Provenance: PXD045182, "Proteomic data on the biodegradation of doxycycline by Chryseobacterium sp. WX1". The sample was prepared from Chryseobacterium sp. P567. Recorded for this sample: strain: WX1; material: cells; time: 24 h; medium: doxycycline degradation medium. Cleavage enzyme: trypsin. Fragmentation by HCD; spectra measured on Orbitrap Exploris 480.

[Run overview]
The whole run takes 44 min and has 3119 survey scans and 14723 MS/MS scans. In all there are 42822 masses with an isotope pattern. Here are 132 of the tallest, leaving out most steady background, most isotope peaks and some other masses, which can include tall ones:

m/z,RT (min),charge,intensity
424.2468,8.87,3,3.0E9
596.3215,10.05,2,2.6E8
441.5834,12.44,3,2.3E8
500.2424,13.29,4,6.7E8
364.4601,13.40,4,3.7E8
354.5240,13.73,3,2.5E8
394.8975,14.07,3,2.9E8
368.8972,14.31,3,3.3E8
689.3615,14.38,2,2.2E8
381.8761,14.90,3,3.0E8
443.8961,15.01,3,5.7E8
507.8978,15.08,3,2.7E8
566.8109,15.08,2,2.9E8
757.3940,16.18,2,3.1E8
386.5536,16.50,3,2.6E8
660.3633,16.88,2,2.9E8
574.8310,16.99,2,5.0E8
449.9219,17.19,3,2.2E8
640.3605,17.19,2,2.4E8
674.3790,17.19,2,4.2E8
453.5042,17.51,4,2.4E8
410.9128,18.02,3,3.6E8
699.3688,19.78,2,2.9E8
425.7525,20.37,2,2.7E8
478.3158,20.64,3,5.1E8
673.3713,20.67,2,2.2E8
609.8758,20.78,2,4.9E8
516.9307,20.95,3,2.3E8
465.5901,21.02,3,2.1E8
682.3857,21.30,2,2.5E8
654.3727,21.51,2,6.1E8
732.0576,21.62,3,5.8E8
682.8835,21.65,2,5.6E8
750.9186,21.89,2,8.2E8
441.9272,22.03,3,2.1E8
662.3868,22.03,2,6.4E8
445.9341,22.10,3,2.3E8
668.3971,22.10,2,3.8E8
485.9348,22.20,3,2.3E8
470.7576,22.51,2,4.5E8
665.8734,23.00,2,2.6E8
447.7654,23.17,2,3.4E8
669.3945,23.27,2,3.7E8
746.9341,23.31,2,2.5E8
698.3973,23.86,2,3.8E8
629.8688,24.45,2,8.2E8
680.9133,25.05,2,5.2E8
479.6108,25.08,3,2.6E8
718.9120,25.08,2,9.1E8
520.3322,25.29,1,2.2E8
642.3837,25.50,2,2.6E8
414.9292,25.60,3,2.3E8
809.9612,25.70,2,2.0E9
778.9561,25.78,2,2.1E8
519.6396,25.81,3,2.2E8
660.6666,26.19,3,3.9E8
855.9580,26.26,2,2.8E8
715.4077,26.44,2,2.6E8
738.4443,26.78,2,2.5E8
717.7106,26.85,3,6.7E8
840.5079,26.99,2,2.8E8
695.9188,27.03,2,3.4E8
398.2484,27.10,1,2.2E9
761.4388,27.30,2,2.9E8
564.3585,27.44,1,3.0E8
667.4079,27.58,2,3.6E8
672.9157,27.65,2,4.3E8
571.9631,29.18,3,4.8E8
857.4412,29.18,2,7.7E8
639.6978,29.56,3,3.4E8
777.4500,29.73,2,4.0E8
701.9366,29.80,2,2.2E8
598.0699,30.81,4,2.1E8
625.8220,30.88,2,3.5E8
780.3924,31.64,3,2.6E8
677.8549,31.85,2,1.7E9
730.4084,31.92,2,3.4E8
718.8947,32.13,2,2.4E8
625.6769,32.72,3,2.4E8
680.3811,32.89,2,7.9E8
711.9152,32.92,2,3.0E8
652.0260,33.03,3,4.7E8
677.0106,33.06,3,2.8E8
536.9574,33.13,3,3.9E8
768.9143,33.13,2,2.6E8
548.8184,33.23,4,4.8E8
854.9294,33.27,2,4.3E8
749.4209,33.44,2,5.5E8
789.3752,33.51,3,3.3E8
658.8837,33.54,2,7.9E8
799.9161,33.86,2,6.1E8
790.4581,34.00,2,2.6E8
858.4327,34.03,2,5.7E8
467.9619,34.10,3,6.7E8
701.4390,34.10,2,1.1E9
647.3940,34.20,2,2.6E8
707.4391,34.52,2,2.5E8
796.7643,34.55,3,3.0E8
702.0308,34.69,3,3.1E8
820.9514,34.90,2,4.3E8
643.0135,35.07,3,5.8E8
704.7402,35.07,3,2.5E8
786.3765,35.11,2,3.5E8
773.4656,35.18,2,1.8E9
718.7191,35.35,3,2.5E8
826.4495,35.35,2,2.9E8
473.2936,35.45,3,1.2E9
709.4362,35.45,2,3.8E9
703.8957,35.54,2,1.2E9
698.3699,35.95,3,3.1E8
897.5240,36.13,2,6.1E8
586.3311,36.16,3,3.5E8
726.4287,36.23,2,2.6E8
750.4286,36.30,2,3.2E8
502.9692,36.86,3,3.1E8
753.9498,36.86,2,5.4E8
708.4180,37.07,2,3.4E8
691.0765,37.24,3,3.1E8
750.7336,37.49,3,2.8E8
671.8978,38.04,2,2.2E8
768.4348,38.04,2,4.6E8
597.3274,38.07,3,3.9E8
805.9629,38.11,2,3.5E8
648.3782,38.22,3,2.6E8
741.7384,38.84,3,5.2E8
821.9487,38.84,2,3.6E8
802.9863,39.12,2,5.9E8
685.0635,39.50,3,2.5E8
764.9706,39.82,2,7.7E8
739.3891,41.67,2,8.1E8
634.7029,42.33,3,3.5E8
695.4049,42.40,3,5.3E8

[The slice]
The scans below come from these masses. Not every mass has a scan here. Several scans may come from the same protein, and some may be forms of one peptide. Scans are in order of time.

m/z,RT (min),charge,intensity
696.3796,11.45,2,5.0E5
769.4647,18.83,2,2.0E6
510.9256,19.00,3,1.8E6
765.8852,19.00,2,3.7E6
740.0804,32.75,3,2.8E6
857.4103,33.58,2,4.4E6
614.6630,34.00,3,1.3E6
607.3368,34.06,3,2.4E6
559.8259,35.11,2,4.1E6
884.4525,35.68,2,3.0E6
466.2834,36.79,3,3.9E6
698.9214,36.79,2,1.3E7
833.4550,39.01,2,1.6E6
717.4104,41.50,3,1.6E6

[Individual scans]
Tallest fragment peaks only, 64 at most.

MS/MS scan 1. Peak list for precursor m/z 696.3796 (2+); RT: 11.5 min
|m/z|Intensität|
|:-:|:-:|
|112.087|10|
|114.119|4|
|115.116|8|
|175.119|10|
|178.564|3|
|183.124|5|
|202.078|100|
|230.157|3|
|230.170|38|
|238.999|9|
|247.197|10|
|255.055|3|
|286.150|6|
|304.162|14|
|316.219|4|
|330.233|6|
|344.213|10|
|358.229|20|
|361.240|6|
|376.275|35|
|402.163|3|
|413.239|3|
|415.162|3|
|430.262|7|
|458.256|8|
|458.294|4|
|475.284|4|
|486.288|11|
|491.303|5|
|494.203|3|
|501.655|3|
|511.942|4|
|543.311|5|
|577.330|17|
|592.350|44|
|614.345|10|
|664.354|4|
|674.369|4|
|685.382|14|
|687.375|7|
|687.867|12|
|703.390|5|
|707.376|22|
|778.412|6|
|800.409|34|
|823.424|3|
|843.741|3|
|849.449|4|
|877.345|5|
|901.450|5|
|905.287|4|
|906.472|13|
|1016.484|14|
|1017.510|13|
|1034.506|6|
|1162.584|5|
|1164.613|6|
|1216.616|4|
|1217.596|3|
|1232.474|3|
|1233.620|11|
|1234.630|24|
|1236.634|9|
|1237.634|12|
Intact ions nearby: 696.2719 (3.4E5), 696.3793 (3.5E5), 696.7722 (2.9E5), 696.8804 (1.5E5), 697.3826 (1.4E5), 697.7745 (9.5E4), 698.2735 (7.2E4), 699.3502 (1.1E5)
Candidate sequences:
1. (tmt)-QQGAAN(deam)TDK(tmt), probability 99%
From: Peptidylprolyl isomerase (EU348_16520, A0A411DQT4, Chryseobacterium indologenes)
Peak labels:
y1 376.275
y2 491.303
y3 592.350
y4 707.376
y5 778.412
y6 849.449
y7 906.472
b1 358.229
b2 486.288
b3 543.311
b4 614.345
b5 685.382
b6 800.409
b7 901.450
b8 1016.484
y8-NH3 1017.510
a1 330.233
a2 458.294
precursor-H2O²⁺ 687.375
precursor-NH3²⁺ 687.867
tag ion 230.170

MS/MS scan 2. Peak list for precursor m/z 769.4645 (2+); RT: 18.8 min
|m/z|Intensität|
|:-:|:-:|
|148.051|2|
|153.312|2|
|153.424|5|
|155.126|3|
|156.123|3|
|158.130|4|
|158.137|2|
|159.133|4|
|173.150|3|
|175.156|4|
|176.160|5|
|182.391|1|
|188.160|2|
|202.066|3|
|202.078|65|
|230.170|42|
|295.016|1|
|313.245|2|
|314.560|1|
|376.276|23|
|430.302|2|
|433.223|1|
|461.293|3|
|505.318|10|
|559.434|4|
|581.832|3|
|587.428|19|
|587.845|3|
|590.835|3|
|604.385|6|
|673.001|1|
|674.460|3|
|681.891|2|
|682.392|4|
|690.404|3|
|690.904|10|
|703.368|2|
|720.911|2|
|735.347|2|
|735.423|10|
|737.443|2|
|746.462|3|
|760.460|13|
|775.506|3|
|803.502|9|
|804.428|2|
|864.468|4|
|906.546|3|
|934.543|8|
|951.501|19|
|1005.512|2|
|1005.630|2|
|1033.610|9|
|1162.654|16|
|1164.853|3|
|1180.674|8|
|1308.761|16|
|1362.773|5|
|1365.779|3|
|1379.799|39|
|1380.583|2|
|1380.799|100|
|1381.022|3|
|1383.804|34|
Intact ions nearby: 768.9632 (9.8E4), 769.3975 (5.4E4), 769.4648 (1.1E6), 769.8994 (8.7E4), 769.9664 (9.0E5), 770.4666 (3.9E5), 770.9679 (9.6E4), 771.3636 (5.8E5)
Candidate sequences:
1. (tmt)-K(tmt)SEMVEK(tmt), probability 99%
From: Peptidylprolyl isomerase (EU348_16520, A0A411DQT4, Chryseobacterium indologenes)
Peak labels:
y1 376.276
y2 505.318
y3 604.385
y4 735.423
y5 864.468
y6 951.501
b1 587.428
b2 674.460
b3 803.502
b4 934.543
b5 1033.610
b6 1162.654
b6²⁺ 581.832
a1 559.434
a3 775.506
a4 906.546
precursor-H2O²⁺ 760.460
tag ion 230.170

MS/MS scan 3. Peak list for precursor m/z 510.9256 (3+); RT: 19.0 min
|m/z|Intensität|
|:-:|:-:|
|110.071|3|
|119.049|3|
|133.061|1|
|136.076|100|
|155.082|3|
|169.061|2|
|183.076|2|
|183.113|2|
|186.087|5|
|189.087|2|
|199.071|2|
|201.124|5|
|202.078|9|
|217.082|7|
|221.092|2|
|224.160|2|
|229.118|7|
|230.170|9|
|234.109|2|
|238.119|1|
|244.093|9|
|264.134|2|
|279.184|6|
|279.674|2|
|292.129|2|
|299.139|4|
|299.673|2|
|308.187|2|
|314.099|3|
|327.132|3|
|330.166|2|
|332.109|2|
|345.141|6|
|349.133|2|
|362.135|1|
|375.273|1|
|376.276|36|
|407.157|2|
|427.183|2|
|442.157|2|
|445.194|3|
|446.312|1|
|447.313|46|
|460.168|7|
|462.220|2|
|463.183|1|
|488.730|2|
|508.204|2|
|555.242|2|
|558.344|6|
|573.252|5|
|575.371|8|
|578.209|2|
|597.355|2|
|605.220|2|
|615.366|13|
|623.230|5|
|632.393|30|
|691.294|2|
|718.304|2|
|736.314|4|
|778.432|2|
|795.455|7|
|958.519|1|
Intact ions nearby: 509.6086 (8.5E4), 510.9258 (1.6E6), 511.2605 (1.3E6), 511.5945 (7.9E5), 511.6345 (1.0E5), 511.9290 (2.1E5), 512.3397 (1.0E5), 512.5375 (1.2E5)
Candidate sequences:
1. IDTDQYYGQAK(tmt), probability 99%
From: Peptidylprolyl isomerase (EU348_16520, A0A411DQT4, Chryseobacterium indologenes)
Peak labels:
y1 376.276
y2 447.313
y2²⁺ 224.160
y3 575.371
y4 632.393
y5 795.455
y6 958.519
b2 229.118
b3 330.166
b4 445.194
b5 573.252
b6 736.314
y3-NH3 558.344
y3-NH3²⁺ 279.674
y4-NH3 615.366
y4-NH3²⁺ 308.187
y5-NH3 778.432
b4-H2O 427.183
b5-H2O 555.242
b6-H2O 718.304
a2 201.124
internal-GQ 186.087
internal-DT-CO 189.087
internal-DT-H2O 199.071
internal-DT 217.082
internal-YG 221.092
internal-DQ 244.093
internal-QY-CO 264.134
internal-QY 292.129
internal-YY-CO 299.139
internal-DTD-H2O 314.099
internal-YY 327.132
internal-DTD 332.109
internal-TDQ 345.141
internal-DQY 407.157
internal-DTDQ 460.168
internal-TDQY 508.204
immonium Y 136.076
tag ion 230.170

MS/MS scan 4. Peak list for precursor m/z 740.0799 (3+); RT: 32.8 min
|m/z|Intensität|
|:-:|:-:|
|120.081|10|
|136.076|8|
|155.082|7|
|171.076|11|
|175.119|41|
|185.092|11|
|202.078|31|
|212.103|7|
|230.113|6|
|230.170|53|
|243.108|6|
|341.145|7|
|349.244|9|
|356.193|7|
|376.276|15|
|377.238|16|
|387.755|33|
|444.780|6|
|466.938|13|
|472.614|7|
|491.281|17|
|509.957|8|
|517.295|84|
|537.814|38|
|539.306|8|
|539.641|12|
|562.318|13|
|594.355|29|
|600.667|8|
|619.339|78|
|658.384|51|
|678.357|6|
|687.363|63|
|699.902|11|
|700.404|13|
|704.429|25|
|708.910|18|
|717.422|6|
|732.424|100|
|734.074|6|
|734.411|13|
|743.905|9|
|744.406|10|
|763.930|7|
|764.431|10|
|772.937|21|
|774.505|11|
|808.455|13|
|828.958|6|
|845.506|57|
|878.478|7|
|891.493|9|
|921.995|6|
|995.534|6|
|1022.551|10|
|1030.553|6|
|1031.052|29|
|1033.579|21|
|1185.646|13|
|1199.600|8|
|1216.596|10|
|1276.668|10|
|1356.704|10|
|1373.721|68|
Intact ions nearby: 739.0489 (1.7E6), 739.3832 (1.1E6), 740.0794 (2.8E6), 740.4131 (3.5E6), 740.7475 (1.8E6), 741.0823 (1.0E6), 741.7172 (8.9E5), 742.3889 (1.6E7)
Candidate sequences:
1. (tmt)-FNAGIIPGADGSDK(tmt)IER, probability 99%
From: Peptidylprolyl isomerase (EU348_16520, A0A411DQT4, Chryseobacterium indologenes)
Peak labels:
y1 175.119
y4 774.505
y4²⁺ 387.755
y7 1033.579
y7²⁺ 517.295
y10 1276.668
y11 1373.721
y11²⁺ 687.363
y12²⁺ 743.905
y14²⁺ 828.958
b1 377.238
b2 491.281
b3 562.318
b4 619.339
b5 732.424
b6 845.506
b10 1185.646
b16²⁺ 1022.551
y11-NH3 1356.704
y11-H2O²⁺ 678.357
a1 349.244
a5 704.429
precursor-H2O³⁺ 734.074
internal-PG 155.082
internal-NAG 243.108
internal-PGAD 341.145
internal-NAGI 356.193
immonium F 120.081
tag ion 230.170
precursor-H2O³⁺ iso1 734.411
y12²⁺ iso1 744.406

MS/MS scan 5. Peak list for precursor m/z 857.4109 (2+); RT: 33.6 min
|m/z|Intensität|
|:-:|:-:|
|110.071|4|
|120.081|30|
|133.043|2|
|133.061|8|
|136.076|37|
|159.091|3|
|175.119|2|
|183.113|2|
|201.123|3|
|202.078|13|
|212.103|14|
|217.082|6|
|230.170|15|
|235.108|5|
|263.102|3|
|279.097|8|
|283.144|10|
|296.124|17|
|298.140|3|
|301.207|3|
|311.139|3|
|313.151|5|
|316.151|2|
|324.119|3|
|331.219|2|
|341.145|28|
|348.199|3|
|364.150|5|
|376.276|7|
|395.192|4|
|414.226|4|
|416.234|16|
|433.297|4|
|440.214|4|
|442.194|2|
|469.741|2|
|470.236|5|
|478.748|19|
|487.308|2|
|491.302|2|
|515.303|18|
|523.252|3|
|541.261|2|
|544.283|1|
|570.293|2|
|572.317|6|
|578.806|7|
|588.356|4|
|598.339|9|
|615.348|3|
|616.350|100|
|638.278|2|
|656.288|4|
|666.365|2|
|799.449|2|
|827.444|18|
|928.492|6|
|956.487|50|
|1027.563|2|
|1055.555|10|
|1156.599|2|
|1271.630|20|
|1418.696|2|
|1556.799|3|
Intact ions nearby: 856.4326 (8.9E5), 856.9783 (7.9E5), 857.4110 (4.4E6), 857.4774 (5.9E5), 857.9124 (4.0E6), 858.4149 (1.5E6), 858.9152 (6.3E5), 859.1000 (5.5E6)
Candidate sequences:
1. (tmt)-ADVTPNEVTDFYN, probability 99%
From: Peptidylprolyl isomerase (EU348_16520, A0A411DQT4, Chryseobacterium indologenes)
Peak labels:
y1 133.061
y2 296.124
b1 301.207
b2 416.234
b3 515.303
b4 616.350
b6 827.444
b7 956.487
b8 1055.555
b9 1156.599
b10 1271.630
b11 1418.696
y2-NH3 279.097
b4-H2O 598.339
a3 487.308
a4 588.356
a6 799.449
a7 928.492
a8 1027.563
internal-VT-H2O 183.113
internal-VT 201.123
internal-PN 212.103
internal-TD 217.082
internal-DF-CO 235.108
internal-DF 263.102
internal-FY-CO 283.144
internal-DVT-H2O 298.140
internal-FY 311.139
internal-TPN 313.151
internal-DVT 316.151
internal-PNE 341.145
internal-TDF 364.150
internal-PNEV 440.214
internal-TPNE 442.194
internal-PNEVT 541.261
internal-PNEVTD 656.288
immonium F 120.081
immonium Y 136.076
tag ion 230.170

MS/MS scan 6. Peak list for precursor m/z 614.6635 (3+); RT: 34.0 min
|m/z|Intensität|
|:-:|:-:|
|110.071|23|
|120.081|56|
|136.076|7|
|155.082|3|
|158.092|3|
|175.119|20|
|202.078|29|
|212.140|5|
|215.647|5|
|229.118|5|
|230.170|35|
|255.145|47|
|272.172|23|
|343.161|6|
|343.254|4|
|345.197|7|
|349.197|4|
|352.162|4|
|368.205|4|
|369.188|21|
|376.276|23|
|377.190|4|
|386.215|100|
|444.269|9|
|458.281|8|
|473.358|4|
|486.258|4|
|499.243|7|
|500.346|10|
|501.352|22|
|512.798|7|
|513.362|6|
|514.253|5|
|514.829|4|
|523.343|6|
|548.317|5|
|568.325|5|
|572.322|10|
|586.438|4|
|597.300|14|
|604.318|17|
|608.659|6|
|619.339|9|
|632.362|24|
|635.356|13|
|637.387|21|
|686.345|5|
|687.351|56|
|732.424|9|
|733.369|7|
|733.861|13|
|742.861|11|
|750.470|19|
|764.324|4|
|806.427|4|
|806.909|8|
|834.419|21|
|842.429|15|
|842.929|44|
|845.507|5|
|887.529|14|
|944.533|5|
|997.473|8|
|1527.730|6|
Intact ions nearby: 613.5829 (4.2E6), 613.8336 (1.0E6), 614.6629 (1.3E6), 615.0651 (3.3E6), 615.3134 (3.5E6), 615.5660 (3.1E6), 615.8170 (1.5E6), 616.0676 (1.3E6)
Candidate sequences:
1. (tmt)-FNAGIIPGADGSDK(tmt) and a sodium ion in place of a proton (+21.982 Da), position not fixed by the fragments, probability 40%
From: Peptidylprolyl isomerase (EU348_16520, A0A411DQT4, Chryseobacterium indologenes), if the peptide is right
Peak labels:
y1 376.276
y4 635.356
y8 997.473
y8²⁺ 499.243
y13²⁺ 733.369
b4 619.339
b5 732.424
b6 845.507
precursor-H2O³⁺ 608.659
immonium F 120.081
tag ion 230.170

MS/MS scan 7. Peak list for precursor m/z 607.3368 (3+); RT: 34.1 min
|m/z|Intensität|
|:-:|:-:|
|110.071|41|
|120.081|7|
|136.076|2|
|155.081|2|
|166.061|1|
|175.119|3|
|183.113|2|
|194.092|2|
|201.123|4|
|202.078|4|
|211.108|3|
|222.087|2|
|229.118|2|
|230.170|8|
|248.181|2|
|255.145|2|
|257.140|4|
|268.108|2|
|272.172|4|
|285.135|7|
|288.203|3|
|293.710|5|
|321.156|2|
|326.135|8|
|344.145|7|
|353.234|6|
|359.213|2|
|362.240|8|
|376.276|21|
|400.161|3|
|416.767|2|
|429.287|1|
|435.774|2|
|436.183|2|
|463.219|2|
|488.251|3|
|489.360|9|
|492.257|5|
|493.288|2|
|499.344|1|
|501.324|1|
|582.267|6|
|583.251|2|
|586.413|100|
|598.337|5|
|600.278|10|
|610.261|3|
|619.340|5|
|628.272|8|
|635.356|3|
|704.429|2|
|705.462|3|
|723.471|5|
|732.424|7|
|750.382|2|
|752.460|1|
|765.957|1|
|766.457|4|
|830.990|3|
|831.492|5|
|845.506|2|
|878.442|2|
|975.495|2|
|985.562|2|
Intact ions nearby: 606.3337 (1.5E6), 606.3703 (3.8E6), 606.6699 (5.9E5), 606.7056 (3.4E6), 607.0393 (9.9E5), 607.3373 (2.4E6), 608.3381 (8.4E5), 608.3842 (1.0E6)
Compared with scan 4, this peptide measures about 398.23 Da lighter. The peaks in common include that scan's b4, b5 and b6. Moved by the same mass, divided by the ion's charge: that scan's y4 to 376.276 (y1 here), y7 to 635.356 (y4 here), y10 to 878.442 (y7 here), y11 to 975.495 (y8 here), y11²⁺ to 488.251 (y8²⁺ here).
Candidate sequences:
1. (tmt)-FNAGIIPGADGSDK(tmt), probability 90%
From: Peptidylprolyl isomerase (EU348_16520, A0A411DQT4, Chryseobacterium indologenes)
Peak labels:
y1 376.276
y4 635.356
y5 750.382
y7 878.442
y8 975.495
y8²⁺ 488.251
b4 619.340
b5 732.424
b6 845.506
a5 704.429
immonium F 120.081
tag ion 230.170

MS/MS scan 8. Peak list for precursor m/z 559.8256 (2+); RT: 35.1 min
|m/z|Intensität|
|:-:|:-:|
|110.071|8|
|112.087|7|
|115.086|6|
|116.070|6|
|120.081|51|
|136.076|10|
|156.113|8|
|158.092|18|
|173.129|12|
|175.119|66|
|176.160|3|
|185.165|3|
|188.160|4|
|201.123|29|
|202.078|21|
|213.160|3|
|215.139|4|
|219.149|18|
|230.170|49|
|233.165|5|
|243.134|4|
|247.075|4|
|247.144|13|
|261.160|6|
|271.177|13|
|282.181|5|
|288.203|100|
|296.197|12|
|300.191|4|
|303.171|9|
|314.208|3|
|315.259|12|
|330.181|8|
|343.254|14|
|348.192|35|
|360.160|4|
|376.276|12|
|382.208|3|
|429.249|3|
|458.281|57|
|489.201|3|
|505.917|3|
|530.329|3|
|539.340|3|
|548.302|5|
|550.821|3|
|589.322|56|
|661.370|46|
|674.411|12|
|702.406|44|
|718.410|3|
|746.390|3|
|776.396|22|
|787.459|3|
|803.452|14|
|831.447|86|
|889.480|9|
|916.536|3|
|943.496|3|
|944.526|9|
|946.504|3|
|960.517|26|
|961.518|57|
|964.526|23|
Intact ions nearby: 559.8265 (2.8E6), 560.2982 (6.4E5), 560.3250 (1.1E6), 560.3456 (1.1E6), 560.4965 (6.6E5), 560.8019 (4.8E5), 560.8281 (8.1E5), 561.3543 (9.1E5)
Candidate sequences:
1. (tmt)-IDMIELR, probability 98%
From: MoxR family ATPase (EU348_11940, A0A411DNA2, Chryseobacterium indologenes)
Peak labels:
y1 175.119
y2 288.203
y4 530.329
y5 661.370
y6 776.396
b1 343.254
b2 458.281
b3 589.322
b4 702.406
b5 831.447
b6 944.526
y1-NH3 158.092
y2-NH3 271.177
a1 315.259
a4 674.411
a5 803.452
a6 916.536
precursor-H2O²⁺ 550.821
internal-IE-CO 215.139
internal-IE 243.134
internal-DM 247.075
internal-DMI 360.160
internal-DMIE 489.201
immonium R-NH3 112.087
tag ion 230.170

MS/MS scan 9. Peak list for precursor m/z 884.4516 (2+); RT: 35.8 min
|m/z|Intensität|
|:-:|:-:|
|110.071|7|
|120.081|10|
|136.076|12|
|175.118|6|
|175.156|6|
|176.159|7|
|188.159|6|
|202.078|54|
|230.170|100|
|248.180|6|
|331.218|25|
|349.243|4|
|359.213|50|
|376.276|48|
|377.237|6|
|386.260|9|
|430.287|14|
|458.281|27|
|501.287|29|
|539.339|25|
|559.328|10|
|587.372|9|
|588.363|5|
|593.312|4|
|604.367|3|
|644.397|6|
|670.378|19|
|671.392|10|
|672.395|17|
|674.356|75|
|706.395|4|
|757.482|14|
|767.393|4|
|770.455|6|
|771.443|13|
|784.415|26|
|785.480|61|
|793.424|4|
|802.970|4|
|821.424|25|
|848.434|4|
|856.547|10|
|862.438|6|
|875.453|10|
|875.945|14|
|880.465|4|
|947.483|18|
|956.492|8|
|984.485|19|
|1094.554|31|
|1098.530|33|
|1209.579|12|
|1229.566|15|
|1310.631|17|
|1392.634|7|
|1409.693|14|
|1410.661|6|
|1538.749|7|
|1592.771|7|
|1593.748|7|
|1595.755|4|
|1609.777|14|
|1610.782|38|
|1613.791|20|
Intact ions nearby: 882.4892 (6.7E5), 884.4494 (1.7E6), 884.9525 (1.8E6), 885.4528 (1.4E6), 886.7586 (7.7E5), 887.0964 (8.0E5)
Candidate sequences:
1. (tmt)-EVTDFYNMYK(tmt), probability 99%
From: Peptidylprolyl isomerase (EU348_16520, A0A411DQT4, Chryseobacterium indologenes)
Peak labels:
y1 376.276
y2 539.339
y3 670.378
y4 784.415
y5 947.483
y6 1094.554
y7 1209.579
y8 1310.631
y9 1409.693
b1 359.213
b2 458.281
b3 559.328
b4 674.356
b5 821.424
b6 984.485
b7 1098.530
b8 1229.566
b9 1392.634
y4-NH3 767.393
a1 331.218
a2 430.287
a5 793.424
a6 956.492
precursor-H2O²⁺ 875.453
precursor-NH3²⁺ 875.945
immonium F 120.081
immonium Y 136.076
tag ion 230.170

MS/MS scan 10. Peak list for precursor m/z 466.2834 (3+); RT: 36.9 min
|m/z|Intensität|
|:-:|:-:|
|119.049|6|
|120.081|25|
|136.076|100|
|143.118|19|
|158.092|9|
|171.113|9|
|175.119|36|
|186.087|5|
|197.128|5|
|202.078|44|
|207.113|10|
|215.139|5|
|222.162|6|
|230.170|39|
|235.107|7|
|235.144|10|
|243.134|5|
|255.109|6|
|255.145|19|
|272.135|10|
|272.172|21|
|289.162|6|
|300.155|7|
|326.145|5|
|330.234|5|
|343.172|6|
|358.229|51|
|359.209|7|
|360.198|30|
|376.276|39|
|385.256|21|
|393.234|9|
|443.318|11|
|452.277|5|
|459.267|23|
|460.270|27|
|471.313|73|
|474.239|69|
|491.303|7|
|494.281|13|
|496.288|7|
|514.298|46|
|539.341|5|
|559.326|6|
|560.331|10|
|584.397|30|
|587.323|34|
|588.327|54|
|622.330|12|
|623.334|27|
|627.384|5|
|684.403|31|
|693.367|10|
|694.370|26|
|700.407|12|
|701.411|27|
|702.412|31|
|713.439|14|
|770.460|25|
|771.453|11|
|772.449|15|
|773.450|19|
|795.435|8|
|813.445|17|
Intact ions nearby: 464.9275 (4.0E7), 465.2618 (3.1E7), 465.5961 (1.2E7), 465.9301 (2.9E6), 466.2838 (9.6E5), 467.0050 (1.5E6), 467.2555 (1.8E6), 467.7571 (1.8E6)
Candidate sequences:
1. (tmt)-QILEGIEIPR, probability 99%
From: MoxR family ATPase (EU348_11940, A0A411DNA2, Chryseobacterium indologenes)
Peak labels:
y1 175.119
y2 272.172
y3 385.256
y4 514.298
y5 627.384
y6 684.403
y7 813.445
b1 358.229
b2 471.313
b3 584.397
b4 713.439
b5 770.460
y1-NH3 158.092
y2-NH3 255.145
y4-H2O 496.288
y7-H2O 795.435
a1 330.234
a2 443.318
internal-LEG 300.155
tag ion 230.170
Likely interfering peptide: (tmt)-EDILAYVANR, charge 3, m/z 464.93; its peaks: y2 289.162, y3 360.198, y4 459.267, b2 474.239, b3 587.323, y5 622.330, y6 693.367, b4 700.407

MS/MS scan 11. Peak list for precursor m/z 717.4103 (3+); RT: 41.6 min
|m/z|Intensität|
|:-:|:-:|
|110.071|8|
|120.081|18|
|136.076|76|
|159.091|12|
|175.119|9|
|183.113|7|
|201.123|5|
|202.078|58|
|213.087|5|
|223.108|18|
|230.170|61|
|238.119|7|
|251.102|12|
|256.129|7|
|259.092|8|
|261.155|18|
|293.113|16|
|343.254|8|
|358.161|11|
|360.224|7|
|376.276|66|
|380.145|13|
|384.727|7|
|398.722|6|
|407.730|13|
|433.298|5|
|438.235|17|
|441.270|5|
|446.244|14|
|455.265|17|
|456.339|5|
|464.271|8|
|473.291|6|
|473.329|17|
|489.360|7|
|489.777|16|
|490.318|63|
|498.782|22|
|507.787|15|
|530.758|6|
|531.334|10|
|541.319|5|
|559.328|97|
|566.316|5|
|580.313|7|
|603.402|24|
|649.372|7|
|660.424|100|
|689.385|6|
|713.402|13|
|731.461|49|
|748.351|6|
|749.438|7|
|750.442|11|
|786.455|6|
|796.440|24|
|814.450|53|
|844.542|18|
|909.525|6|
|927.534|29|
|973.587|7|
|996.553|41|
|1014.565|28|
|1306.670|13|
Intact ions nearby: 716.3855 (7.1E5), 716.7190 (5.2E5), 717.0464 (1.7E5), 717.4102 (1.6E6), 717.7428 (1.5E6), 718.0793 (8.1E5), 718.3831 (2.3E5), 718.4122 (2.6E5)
Candidate sequences:
1. (tmt)-ESIPGTISYELAGLNK(tmt), probability 80%
2. (tmt)-ETVPGTISYELAGLNK(tmt), probability 20%
The evidence is split between these peptides.
From: Peptidylprolyl isomerase (EU348_16520, A0A411DQT4, Chryseobacterium indologenes), if the peptide is right
Peak labels for the leading candidate:
y1 376.276
y2 490.318
y3 603.402
y4 660.424
y5 731.461
y6 844.542
y7 973.587
y13²⁺ 796.440
b2 446.244
b3 559.328
b5 713.402
b6 814.450
b7 927.534
b8 1014.565
b10 1306.670
y2-NH3 473.291
b3-H2O 541.319
b7-H2O 909.525
b8-H2O 996.553
a3 531.334
a6 786.455
internal-SI-H2O 183.113
internal-SI 201.123
internal-SY-CO 223.108
internal-PGT-H2O 238.119
internal-SY 251.102
internal-PGT 256.129
internal-YE 293.113
internal-SYE 380.145
immonium Y 136.076
tag ion 230.170

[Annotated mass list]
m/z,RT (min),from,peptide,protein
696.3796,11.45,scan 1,(tmt)-QQGAAN(deam)TDK(tmt),Peptidylprolyl isomerase (A0A411DQT4)
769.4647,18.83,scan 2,(tmt)-K(tmt)SEMVEK(tmt),Peptidylprolyl isomerase (A0A411DQT4)
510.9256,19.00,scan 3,IDTDQYYGQAK(tmt),Peptidylprolyl isomerase (A0A411DQT4)
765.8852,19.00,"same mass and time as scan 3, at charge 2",IDTDQYYGQAK(tmt),Peptidylprolyl isomerase (A0A411DQT4)
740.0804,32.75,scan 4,(tmt)-FNAGIIPGADGSDK(tmt)IER,Peptidylprolyl isomerase (A0A411DQT4)
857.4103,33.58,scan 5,(tmt)-ADVTPNEVTDFYN,Peptidylprolyl isomerase (A0A411DQT4)
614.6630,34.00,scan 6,"(tmt)-FNAGIIPGADGSDK(tmt), carrying a sodium ion in place of a proton (+21.982 Da) at an undetermined site (only a guess)","Peptidylprolyl isomerase (A0A411DQT4), if the peptide is right"
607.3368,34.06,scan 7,(tmt)-FNAGIIPGADGSDK(tmt),Peptidylprolyl isomerase (A0A411DQT4)
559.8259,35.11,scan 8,(tmt)-IDMIELR,MoxR family ATPase (A0A411DNA2)
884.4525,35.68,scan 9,(tmt)-EVTDFYNMYK(tmt),Peptidylprolyl isomerase (A0A411DQT4)
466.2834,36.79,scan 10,(tmt)-QILEGIEIPR,MoxR family ATPase (A0A411DNA2)
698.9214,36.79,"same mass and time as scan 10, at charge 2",(tmt)-QILEGIEIPR,MoxR family ATPase (A0A411DNA2)
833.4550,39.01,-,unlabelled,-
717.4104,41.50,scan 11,(tmt)-ESIPGTISYELAGLNK(tmt) (uncertain),"Peptidylprolyl isomerase (A0A411DQT4), if the peptide is right"

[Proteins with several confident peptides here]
- Scans 1, 2, 3, 4, 5, 7 and 9: 7 peptides of Peptidylprolyl isomerase (EU348_16520, A0A411DQT4, Chryseobacterium indologenes). These scans cover residues 59-67, 137-147, 155-170, 335-351 and 416-422 of its 455 residues. Scans 6 and 11 may belong here too.
- Scans 8 and 10: 2 peptides of MoxR family ATPase (EU348_11940, A0A411DNA2, Chryseobacterium indologenes). These scans cover residues 28-34 and 334-343 of its 343 residues.